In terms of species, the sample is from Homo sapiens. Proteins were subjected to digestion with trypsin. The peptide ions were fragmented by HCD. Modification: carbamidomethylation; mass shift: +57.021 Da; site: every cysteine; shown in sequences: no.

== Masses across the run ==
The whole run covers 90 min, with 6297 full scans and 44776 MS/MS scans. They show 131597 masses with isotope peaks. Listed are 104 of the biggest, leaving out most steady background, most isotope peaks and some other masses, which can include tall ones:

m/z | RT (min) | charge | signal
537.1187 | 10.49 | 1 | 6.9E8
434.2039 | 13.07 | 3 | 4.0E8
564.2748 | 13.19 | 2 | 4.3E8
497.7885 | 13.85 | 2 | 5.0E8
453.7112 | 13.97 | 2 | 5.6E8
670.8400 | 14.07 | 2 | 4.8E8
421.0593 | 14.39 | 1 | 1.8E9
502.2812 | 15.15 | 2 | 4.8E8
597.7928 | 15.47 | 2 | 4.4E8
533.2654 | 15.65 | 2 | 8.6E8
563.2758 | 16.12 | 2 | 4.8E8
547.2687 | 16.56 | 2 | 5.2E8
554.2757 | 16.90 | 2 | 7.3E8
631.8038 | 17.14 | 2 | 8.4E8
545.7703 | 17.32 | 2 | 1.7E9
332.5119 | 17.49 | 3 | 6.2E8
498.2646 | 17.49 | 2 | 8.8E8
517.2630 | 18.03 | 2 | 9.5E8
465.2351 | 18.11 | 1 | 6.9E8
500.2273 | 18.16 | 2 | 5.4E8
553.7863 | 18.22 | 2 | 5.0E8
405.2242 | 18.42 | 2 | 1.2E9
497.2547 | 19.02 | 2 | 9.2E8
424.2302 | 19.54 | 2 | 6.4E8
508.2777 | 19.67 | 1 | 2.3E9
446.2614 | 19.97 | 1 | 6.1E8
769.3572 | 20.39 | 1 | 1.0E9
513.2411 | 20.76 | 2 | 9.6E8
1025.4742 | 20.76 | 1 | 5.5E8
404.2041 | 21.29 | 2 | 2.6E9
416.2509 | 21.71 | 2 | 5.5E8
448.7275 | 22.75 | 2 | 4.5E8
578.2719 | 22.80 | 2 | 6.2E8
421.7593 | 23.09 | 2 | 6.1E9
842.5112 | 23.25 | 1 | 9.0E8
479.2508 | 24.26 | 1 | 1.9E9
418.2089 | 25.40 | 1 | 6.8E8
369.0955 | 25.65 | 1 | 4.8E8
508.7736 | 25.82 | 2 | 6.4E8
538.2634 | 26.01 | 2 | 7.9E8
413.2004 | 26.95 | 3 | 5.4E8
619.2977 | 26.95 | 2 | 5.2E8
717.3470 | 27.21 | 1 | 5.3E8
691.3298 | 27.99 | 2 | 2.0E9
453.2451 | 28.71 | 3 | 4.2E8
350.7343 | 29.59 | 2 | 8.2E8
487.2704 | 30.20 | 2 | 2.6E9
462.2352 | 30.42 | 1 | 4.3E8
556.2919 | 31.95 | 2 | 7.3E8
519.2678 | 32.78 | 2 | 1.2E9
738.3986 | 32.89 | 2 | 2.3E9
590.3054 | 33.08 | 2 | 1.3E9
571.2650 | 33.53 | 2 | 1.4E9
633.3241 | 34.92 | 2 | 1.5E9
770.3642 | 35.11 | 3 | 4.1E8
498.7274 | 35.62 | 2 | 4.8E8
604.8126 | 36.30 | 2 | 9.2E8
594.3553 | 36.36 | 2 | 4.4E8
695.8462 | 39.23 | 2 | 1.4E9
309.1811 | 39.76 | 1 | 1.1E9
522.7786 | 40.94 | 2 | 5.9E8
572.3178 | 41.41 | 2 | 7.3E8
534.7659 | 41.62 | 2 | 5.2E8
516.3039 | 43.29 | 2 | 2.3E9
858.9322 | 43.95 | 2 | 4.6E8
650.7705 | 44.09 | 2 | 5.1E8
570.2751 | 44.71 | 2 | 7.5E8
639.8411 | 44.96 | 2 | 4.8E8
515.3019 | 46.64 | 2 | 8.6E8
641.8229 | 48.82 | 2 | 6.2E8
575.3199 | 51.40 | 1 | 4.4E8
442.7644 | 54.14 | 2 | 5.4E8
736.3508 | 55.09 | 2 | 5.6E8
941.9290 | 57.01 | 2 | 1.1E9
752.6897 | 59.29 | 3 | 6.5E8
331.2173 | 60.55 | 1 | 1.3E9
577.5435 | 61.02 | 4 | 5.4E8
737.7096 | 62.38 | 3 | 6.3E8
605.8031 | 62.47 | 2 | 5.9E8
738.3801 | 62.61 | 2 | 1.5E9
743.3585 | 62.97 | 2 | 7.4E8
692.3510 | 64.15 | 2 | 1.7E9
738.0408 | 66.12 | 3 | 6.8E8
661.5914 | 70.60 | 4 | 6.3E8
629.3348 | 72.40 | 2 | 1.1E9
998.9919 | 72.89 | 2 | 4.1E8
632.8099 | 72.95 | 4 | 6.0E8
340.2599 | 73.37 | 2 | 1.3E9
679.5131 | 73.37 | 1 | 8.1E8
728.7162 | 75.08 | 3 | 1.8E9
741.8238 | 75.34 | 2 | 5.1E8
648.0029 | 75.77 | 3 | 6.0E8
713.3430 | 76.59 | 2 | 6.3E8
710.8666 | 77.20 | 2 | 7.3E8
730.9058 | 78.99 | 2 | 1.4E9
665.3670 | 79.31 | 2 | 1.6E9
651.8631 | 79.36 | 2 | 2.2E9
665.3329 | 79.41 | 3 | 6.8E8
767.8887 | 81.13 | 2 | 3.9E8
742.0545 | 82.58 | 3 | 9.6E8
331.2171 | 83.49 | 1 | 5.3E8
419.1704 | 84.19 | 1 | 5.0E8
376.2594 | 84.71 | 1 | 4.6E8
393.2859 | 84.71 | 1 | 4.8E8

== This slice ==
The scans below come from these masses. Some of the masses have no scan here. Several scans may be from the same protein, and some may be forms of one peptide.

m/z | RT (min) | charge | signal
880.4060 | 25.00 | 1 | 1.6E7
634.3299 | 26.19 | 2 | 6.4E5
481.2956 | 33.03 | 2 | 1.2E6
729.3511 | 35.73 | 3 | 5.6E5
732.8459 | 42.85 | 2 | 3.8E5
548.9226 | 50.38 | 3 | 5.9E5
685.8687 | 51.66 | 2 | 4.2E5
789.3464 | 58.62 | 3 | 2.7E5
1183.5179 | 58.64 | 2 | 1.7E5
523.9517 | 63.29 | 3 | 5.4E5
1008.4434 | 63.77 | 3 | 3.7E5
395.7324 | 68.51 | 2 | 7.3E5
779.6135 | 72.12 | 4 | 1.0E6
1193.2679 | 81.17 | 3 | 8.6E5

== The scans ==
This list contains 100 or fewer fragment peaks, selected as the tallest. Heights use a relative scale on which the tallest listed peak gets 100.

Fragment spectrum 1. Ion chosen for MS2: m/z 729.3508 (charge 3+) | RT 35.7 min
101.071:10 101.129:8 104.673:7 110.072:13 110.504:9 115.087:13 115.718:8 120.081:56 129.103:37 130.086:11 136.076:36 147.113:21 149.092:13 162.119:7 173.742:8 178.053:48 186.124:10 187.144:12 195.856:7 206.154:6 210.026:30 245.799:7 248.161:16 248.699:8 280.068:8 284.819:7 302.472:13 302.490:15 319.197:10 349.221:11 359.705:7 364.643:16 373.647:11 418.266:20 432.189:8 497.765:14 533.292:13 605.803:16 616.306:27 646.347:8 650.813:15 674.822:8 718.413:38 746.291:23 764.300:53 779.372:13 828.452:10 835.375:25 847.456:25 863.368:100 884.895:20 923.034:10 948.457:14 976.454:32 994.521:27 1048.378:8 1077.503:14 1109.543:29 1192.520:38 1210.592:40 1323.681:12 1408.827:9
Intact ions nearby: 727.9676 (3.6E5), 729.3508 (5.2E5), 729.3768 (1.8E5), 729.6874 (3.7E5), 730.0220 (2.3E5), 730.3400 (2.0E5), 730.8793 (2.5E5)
Peptide: RESCGSSVLTDFEGKDVATK
Reliability: 0.99
Could also be: none found
Source protein: Zinc finger protein 185 (ZNF185, O15231)
Fragment matches: 147.113: y1, 248.161: y2, 319.197: y3, 418.266: y4, 533.292: y5, 718.413: y7, 359.705: y7^2+, 847.456: y8, 994.521: y9, 497.765: y9^2+, 1109.543: y10, 1210.592: y11, 605.803: y11^2+, 1323.681: y12, 764.300: b7, 863.368: b8, 432.189: b8^2+, 976.454: b9, 1077.503: b10, 1192.520: b11, 884.895: b16^2+, 129.103: y1-18, 130.086: y1-17, 746.291: b7-18, 373.647: b7-18^2+, 835.375: a8, 948.457: a9, 186.124: internal GK, 120.081: imm(F)

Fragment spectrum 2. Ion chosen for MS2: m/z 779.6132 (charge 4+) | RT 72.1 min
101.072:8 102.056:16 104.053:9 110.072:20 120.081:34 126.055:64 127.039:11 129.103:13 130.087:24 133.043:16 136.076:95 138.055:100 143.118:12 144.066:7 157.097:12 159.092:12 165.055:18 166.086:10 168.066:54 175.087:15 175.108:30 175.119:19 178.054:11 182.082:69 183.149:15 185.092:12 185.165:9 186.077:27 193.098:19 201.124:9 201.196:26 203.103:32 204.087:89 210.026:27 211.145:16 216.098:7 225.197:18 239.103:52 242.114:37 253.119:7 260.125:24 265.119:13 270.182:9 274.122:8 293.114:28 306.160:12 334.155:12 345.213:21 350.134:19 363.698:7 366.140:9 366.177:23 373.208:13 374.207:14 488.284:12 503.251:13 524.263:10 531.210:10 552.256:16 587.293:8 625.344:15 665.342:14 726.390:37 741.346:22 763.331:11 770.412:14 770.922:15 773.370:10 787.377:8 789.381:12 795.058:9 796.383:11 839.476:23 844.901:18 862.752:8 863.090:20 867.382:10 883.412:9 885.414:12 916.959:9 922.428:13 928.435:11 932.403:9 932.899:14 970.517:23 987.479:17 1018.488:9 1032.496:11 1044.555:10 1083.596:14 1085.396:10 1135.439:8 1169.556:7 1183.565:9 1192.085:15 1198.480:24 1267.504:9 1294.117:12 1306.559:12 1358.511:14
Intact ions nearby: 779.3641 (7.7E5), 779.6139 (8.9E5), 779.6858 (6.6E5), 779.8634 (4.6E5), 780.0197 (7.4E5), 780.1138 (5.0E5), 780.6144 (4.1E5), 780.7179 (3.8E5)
Peptide: LDHWLMSN(HexNAc2Hex2)SSELMITHALER with an M+2 precursor
Reliability: 0.90
Could also be: none found
Source protein: Proactivator polypeptide-like 1 (PSAPL1, Q6NUJ1)
Fragment matches: 175.119: y1, 488.284: y4, 625.344: y5, 726.390: y6, 363.698: y6^2+, 839.476: y7, 970.517: y8, 1083.596: y9, 366.177: b3, 552.256: b4, 665.342: b5, 796.383: b6, 883.412: b7, 201.124: a2, 524.263: a4, 138.055: HexNAc fragment, 144.066: HexNAc fragment, 168.066: HexNAc-2H2O, 186.077: HexNAc-H2O, 204.087: HexNAc, 366.140: HexHexNAc, 795.058: Y0^3+, 862.752: Y1^3+, 1192.085: Y0^2+, 102.056: imm(E), 104.053: imm(M), 110.072: imm(H), 159.092: imm(W), 863.090: Y1^3+ M+1

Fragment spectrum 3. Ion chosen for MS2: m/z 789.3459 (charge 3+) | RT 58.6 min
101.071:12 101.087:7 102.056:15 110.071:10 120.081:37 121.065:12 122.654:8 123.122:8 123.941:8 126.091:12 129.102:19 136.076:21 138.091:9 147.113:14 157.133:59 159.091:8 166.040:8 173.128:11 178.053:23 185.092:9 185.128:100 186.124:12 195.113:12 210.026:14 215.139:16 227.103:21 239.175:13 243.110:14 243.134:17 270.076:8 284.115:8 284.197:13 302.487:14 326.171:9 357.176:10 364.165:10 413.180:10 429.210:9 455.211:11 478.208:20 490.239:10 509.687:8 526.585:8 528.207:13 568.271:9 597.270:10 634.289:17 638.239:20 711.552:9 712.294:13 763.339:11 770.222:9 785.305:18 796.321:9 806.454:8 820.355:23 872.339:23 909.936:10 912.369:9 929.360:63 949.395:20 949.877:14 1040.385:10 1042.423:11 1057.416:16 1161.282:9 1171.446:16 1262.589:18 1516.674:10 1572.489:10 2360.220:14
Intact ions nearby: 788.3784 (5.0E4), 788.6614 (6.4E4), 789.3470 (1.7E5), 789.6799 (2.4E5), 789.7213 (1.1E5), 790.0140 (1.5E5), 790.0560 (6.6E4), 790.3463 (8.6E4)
Peptide: AIVPSPEWDAENQGSFCNGCK
Reliability: 0.99
Could also be: none found
Source protein: Proactivator polypeptide-like 1 (PSAPL1, Q6NUJ1)
Fragment matches: 147.113: y1, 364.165: y3, 478.208: y4, 638.239: y5, 785.305: y6, 872.339: y7, 929.360: y8, 1057.416: y9, 949.877: y16^2+, 185.128: b2, 284.197: b3, 129.102: y1-18, 1040.385: y9-17, 157.133: a2, 185.092: internal PS, 227.103: internal PE, 243.110: internal NQ, 413.180: internal PEW, 528.207: internal PEWD, 597.270: internal PSPEW, 712.294: internal PSPEWD, 101.071: imm(Q), 102.056: imm(E), 120.081: imm(F), 159.091: imm(W)

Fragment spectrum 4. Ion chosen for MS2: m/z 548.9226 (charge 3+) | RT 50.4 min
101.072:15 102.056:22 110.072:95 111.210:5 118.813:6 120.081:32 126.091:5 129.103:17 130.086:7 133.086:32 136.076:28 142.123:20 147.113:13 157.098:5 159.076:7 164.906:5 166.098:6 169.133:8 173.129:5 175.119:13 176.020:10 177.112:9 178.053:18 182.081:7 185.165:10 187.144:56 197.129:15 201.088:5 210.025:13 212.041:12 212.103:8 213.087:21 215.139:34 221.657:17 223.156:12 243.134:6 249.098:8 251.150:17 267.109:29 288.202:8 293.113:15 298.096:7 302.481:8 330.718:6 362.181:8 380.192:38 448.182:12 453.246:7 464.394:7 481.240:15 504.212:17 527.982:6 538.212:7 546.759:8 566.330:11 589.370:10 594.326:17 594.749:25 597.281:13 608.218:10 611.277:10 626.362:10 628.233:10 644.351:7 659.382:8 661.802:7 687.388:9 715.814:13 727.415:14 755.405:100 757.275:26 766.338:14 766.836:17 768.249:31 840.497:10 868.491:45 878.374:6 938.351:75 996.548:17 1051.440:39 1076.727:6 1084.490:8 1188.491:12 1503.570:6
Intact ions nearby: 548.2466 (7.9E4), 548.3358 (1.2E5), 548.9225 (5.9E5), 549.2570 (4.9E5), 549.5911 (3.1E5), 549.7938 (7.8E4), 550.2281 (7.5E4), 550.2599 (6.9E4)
Peptide: ITLEHLGICCHEY
Reliability: 0.99
Could also be: none found
Source protein: Zinc finger protein 185 (ZNF185, O15231)
Fragment matches: 182.081: y1, 448.182: y3, 608.218: y4, 768.249: y5, 938.351: y7, 1051.440: y8, 1188.491: y9, 594.749: y9^2+, 715.814: y11^2+, 766.338: y12^2+, 215.139: b2, 594.326: b5, 293.113: y2-18, 197.129: b2-18, 187.144: a2, 566.330: a5, 362.181: internal LEH-18, 380.192: internal LEH, 481.240: internal TLEH, 102.056: imm(E), 110.072: imm(H), 136.076: imm(Y), 766.836: y12^2+ M+1

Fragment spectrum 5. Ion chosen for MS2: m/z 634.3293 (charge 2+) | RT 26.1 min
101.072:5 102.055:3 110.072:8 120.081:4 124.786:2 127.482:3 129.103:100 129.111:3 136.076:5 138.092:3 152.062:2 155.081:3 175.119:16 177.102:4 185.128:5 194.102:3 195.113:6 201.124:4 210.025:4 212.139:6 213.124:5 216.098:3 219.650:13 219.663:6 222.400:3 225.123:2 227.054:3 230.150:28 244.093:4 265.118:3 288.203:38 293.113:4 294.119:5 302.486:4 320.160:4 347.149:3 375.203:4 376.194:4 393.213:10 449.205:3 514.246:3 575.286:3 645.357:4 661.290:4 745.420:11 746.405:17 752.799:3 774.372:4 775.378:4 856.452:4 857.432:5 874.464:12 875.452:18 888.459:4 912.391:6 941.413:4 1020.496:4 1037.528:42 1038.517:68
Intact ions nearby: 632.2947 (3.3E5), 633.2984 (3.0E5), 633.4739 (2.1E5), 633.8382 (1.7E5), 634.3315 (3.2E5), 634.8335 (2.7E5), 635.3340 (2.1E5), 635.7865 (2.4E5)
Peptide: TKYETELS(fo)LR
Reliability: 0.80
Could also be: none found
Source protein: Keratin, type I cuticular Ha3-I (KRT33A, O76009) (or a close relative), if the peptide is right
Fragment matches: 175.119: y1, 288.203: y2, 645.357: y5, 746.405: y6, 875.452: y7, 1038.517: y8, 230.150: b2, 393.213: b3, 857.432: y7-18, 1020.496: y8-18, 212.139: b2-18, 213.124: b2-17, 375.203: b3-18, 265.118: internal YE-28, 293.113: internal YE, 102.055: imm(E), 136.076: imm(Y)

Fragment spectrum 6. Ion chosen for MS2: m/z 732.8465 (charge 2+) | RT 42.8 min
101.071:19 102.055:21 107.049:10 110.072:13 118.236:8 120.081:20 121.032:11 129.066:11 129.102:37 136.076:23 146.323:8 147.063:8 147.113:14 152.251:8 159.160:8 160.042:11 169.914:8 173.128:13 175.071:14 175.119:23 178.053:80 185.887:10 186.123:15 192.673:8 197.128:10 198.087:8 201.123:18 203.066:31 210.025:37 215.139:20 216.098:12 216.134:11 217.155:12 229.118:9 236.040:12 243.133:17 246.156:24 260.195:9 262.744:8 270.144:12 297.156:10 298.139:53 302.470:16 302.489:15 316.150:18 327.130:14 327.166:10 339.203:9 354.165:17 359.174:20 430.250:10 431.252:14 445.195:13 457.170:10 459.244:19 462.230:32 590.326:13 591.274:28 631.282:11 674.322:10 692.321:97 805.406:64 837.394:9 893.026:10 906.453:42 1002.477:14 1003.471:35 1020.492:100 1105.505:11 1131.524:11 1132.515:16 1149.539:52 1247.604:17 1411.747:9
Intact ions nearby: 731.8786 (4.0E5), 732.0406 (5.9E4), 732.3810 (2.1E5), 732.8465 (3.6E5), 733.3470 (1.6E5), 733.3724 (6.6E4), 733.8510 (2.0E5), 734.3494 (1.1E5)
Peptide: DSLENTLTESEAR
Reliability: 0.99
Could also be: none found
Source protein: Keratin, type I cuticular Ha3-I (KRT33A, O76009) (or a close relative)
Fragment matches: 175.119: y1, 246.156: y2, 462.230: y4, 591.274: y5, 692.321: y6, 805.406: y7, 906.453: y8, 1020.492: y9, 1149.539: y10, 203.066: b2, 316.150: b3, 445.195: b4, 1002.477: y9-18, 1131.524: y10-18, 1132.515: y10-17, 298.139: b3-18, 175.071: a2, 173.128: internal SL-28, 197.128: internal TL-18, 198.087: internal NT-18, 201.123: internal SL, 215.139: internal TL, 216.098: internal NT, 243.133: internal LE, 102.055: imm(E)

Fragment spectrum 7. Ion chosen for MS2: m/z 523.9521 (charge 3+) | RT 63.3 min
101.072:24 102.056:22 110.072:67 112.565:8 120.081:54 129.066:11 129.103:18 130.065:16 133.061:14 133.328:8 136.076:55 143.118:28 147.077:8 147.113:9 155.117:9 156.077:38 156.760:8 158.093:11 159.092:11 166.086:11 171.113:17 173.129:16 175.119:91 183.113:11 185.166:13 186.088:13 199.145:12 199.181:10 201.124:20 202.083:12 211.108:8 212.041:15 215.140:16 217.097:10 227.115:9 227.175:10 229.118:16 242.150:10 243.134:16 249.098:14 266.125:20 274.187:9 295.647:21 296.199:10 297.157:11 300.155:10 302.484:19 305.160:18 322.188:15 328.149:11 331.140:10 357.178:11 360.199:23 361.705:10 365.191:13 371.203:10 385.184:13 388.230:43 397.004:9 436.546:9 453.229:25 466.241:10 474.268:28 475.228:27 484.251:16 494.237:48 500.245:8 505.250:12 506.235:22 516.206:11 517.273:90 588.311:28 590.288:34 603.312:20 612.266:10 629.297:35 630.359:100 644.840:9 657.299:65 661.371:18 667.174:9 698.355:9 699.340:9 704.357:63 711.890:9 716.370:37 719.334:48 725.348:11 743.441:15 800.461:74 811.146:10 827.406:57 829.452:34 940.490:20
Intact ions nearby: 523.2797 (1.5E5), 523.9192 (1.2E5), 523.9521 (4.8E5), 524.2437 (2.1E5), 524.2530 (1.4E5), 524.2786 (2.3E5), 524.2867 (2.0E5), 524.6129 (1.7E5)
Peptide: HQVEYLGLLENVR
Reliability: 0.99
Could also be: none found
Source protein: Unconventional myosin-Id (MYO1D, O94832)
Fragment matches: 175.119: y1, 274.187: y2, 388.230: y3, 517.273: y4, 630.359: y5, 743.441: y6, 800.461: y7, 266.125: b2, 365.191: b3, 494.237: b4, 657.299: b5, 827.406: b7, 940.490: b8, 158.093: y1-17, 371.203: y3-17, 500.245: y4-17, 249.098: b2-17, 466.241: a4, 357.178: internal QVE, 101.072: imm(Q), 102.056: imm(E), 110.072: imm(H), 136.076: imm(Y)

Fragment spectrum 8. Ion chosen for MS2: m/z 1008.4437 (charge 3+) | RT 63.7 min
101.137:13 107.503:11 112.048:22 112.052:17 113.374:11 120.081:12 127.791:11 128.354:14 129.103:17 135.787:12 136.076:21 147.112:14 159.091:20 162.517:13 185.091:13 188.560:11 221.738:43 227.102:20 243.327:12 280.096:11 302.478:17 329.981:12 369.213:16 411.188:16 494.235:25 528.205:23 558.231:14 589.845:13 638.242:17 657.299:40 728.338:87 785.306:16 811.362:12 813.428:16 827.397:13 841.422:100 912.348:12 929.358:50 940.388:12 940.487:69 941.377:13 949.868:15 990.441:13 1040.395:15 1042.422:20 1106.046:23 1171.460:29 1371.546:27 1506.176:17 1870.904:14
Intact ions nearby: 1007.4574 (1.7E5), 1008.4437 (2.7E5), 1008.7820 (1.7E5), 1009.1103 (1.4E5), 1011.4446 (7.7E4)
Peptide: AVHDAYAIVPSPEWDAENQGSFCNGCK with an M+1 precursor
Reliability: 0.90
Could also be: none found
Source protein: Proactivator polypeptide-like 1 (PSAPL1, Q6NUJ1)
Fragment matches: 147.112: y1, 638.242: y5, 785.306: y6, 929.358: y8, 1171.460: y10, 1371.546: y12, 949.868: y16^2+, 494.235: b5, 657.299: b6, 728.338: b7, 841.422: b8, 940.487: b9, 129.103: y1-18, 1040.395: y9-17, 813.428: a8, 185.091: internal PS, 227.102: internal PE, 411.188: internal PSPE, 528.205: internal PEWD, 120.081: imm(F), 136.076: imm(Y), 159.091: imm(W)

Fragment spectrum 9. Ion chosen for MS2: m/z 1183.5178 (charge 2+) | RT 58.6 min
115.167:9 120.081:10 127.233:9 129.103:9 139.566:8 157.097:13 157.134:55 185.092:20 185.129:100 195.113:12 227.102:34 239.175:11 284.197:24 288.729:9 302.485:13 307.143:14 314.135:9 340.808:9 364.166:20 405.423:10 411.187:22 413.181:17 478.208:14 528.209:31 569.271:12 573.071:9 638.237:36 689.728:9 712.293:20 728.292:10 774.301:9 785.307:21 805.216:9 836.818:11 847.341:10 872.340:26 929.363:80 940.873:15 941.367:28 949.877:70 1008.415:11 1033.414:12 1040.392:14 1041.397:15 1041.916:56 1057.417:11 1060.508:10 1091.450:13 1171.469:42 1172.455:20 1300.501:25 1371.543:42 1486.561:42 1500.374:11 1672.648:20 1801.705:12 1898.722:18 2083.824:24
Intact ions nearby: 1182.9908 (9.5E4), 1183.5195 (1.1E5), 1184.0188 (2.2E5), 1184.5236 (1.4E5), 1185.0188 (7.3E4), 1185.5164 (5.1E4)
The same neutral mass as scan 3, in a different charge state and at about the same time. Shared peaks include scan 3's y3, y4, y5, y6, y7, y8, y9 and y16^2+.
Peptide: AIVPSPEWDAENQGSFCNGCK
Reliability: 0.99
Could also be: none found
Source protein: Proactivator polypeptide-like 1 (PSAPL1, Q6NUJ1)
Fragment matches: 307.143: y2, 364.166: y3, 478.208: y4, 638.237: y5, 785.307: y6, 872.340: y7, 929.363: y8, 1057.417: y9, 1171.469: y10, 1300.501: y11, 1371.543: y12, 1486.561: y13, 1672.648: y14, 836.818: y14^2+, 1801.705: y15, 1898.722: y16, 949.877: y16^2+, 1041.916: y18^2+, 1091.450: y19^2+, 185.129: b2, 284.197: b3, 129.103: y1-18, 1040.392: y9-17, 940.873: y16-18^2+, 941.367: y16-17^2+, 1033.414: y18-17^2+, 157.134: a2, 157.097: internal PS-28, 185.092: internal PS, 227.102: internal PE, 314.135: internal SPE, 411.187: internal PSPE, 413.181: internal PEW, 528.209: internal PEWD, 712.293: internal PSPEWD, 728.292: internal PEWDAE, 120.081: imm(F), 1041.397: y9-17 M+1

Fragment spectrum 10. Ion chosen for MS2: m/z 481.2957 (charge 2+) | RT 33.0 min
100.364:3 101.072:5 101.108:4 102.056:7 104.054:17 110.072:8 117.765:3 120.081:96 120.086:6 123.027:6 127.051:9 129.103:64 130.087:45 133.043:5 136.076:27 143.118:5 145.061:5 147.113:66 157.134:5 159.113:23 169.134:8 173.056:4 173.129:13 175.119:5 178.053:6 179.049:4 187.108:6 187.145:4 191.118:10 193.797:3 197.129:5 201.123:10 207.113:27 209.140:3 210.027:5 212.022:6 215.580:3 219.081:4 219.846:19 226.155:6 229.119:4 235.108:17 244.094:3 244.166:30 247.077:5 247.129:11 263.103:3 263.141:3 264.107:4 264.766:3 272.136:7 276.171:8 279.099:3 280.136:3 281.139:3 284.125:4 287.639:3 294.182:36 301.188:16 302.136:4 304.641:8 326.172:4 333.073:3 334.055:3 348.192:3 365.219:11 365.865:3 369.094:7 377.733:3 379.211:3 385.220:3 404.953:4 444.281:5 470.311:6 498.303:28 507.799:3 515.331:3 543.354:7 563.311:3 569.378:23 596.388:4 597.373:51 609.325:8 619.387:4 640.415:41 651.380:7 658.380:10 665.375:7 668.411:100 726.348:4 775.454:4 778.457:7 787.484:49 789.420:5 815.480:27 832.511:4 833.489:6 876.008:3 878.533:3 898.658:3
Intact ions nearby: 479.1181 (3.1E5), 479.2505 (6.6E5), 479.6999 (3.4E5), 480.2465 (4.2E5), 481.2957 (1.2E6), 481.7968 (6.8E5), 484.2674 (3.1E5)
Peptide: RDILVAFK
Reliability: 0.99
Could also be: none found
Source protein: Proactivator polypeptide-like 1 (PSAPL1, Q6NUJ1)
Fragment matches: 147.113: y1, 294.182: y2, 365.219: y3, 272.136: b2, 385.220: b3, 498.303: b4, 597.373: b5, 668.411: b6, 815.480: b7, 129.103: y1-18, 130.087: y1-17, 276.171: y2-18, 348.192: y3-17, 651.380: b6-17, 470.311: a4, 569.378: a5, 640.415: a6, 787.484: a7, 201.123: internal DI-28, 229.119: internal DI, 101.108: imm(K), 120.081: imm(F)

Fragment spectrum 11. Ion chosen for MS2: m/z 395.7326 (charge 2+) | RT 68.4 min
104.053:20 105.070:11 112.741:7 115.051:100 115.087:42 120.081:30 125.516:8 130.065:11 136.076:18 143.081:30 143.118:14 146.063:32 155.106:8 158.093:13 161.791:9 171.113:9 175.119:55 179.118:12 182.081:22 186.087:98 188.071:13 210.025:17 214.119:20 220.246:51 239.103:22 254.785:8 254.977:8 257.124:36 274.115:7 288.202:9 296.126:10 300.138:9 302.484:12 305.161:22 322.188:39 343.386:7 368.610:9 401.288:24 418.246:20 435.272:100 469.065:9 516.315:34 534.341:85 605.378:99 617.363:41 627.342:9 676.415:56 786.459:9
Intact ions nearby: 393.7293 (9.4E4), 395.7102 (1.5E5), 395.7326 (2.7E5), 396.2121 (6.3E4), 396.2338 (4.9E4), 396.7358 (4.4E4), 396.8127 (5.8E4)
Peptide: (carb)-AAAFVLR
Reliability: 0.70
Could also be: (carb)-AAAVFLR, probability 0.15
The peaks leave doubt about the order of one residue pair.
Source protein: Sperm-associated antigen 6 (SPAG6, O75602), if the peptide is right
Fragment matches under the best match: 175.119: y1, 288.202: y2, 534.341: y4, 605.378: y5, 676.415: y6, 115.051: b1, 186.087: b2, 257.124: b3, 158.093: a2, 115.087: internal AA-28, 143.081: internal AA, 120.081: imm(F)

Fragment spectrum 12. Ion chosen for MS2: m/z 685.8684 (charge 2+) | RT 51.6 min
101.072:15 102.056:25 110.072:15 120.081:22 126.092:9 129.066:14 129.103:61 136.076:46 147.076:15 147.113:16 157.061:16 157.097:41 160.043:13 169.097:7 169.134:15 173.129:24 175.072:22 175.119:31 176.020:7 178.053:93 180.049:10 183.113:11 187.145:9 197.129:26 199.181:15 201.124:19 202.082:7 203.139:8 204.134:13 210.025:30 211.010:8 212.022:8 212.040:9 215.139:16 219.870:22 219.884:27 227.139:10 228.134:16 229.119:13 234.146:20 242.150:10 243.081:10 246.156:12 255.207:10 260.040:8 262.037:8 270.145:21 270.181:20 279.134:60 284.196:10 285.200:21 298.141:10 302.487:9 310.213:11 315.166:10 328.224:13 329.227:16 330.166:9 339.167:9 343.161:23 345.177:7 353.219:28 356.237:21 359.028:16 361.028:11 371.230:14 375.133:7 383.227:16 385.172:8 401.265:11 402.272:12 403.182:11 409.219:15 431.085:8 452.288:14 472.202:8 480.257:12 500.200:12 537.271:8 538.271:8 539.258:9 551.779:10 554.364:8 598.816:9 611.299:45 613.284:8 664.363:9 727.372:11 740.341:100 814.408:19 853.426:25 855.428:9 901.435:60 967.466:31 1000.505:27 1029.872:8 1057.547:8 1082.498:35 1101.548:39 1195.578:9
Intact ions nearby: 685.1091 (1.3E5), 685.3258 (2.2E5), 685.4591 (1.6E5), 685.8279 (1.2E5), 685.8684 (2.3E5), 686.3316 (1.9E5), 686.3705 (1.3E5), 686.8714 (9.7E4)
Peptide: (carb)-LLTVSSHNLESK
Reliability: 0.90
Could also be: none found
Source protein: Proactivator polypeptide-like 1 (PSAPL1, Q6NUJ1)
Fragment matches: 147.113: y1, 234.146: y2, 727.372: y6, 814.408: y7, 901.435: y8, 1000.505: y9, 1101.548: y10, 157.097: b1, 270.181: b2, 371.230: b3, 345.177: y3-18, 598.816: y11-18^2+, 353.219: b3-18, 452.288: b4-18, 129.103: a1, 330.166: internal LES, 102.056: imm(E), 110.072: imm(H)

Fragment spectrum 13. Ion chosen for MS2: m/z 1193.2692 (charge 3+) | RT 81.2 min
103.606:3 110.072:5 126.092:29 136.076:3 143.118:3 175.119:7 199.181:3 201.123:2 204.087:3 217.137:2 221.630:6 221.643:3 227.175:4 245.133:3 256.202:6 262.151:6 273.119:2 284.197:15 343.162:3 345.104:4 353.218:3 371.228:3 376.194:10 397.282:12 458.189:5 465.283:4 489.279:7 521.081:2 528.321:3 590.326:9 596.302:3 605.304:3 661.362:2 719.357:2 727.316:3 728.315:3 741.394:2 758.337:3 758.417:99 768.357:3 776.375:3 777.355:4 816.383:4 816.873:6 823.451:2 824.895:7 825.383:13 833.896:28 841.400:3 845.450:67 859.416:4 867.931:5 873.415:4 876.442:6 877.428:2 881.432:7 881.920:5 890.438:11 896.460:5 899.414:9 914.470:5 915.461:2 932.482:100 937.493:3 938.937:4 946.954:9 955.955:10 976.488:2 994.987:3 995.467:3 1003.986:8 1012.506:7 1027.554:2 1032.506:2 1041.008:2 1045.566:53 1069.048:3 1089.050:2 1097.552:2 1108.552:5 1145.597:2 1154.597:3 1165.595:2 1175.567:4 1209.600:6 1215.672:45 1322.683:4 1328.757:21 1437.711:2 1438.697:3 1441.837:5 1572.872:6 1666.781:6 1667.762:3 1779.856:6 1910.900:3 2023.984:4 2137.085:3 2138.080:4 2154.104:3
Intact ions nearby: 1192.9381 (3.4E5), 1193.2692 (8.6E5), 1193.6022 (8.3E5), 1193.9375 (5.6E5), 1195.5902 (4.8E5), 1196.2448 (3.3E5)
Peptide: unknown

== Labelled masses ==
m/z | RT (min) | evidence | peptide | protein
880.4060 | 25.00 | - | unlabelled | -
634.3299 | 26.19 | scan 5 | TKYETELS(fo)LR (uncertain) | KRT33A (or a close relative), if the peptide is right
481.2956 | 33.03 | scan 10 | RDILVAFK | PSAPL1
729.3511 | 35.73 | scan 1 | RESCGSSVLTDFEGKDVATK | ZNF185
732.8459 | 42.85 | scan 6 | DSLENTLTESEAR | KRT33A (or a close relative)
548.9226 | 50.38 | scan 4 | ITLEHLGICCHEY | ZNF185
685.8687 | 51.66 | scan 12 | (carb)-LLTVSSHNLESK | PSAPL1
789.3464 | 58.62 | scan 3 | AIVPSPEWDAENQGSFCNGCK | PSAPL1
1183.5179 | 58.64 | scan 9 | AIVPSPEWDAENQGSFCNGCK | PSAPL1
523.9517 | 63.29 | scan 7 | HQVEYLGLLENVR | MYO1D
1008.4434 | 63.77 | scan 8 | AVHDAYAIVPSPEWDAENQGSFCNGCK with an M+1 precursor | PSAPL1
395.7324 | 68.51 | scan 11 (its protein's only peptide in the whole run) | (carb)-AAAFVLR (uncertain) | SPAG6, if the peptide is right (rests on one peptide)
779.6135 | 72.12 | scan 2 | LDHWLMSN(HexNAc2Hex2)SSELMITHALER with an M+2 precursor | PSAPL1
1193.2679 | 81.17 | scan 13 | unlabelled | -

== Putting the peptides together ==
- Scans 1 and 4: 2 peptides of Zinc finger protein 185 (ZNF185, O15231). These scans cover residues 463-482 and 642-654 of its 689 residues.
- Scans 2, 3, 8, 9, 10 and 12: 5 peptides of Proactivator polypeptide-like 1 (PSAPL1, Q6NUJ1). These scans cover residues 304-323, 374-400, 402-413 and 417-424 of its 521 residues.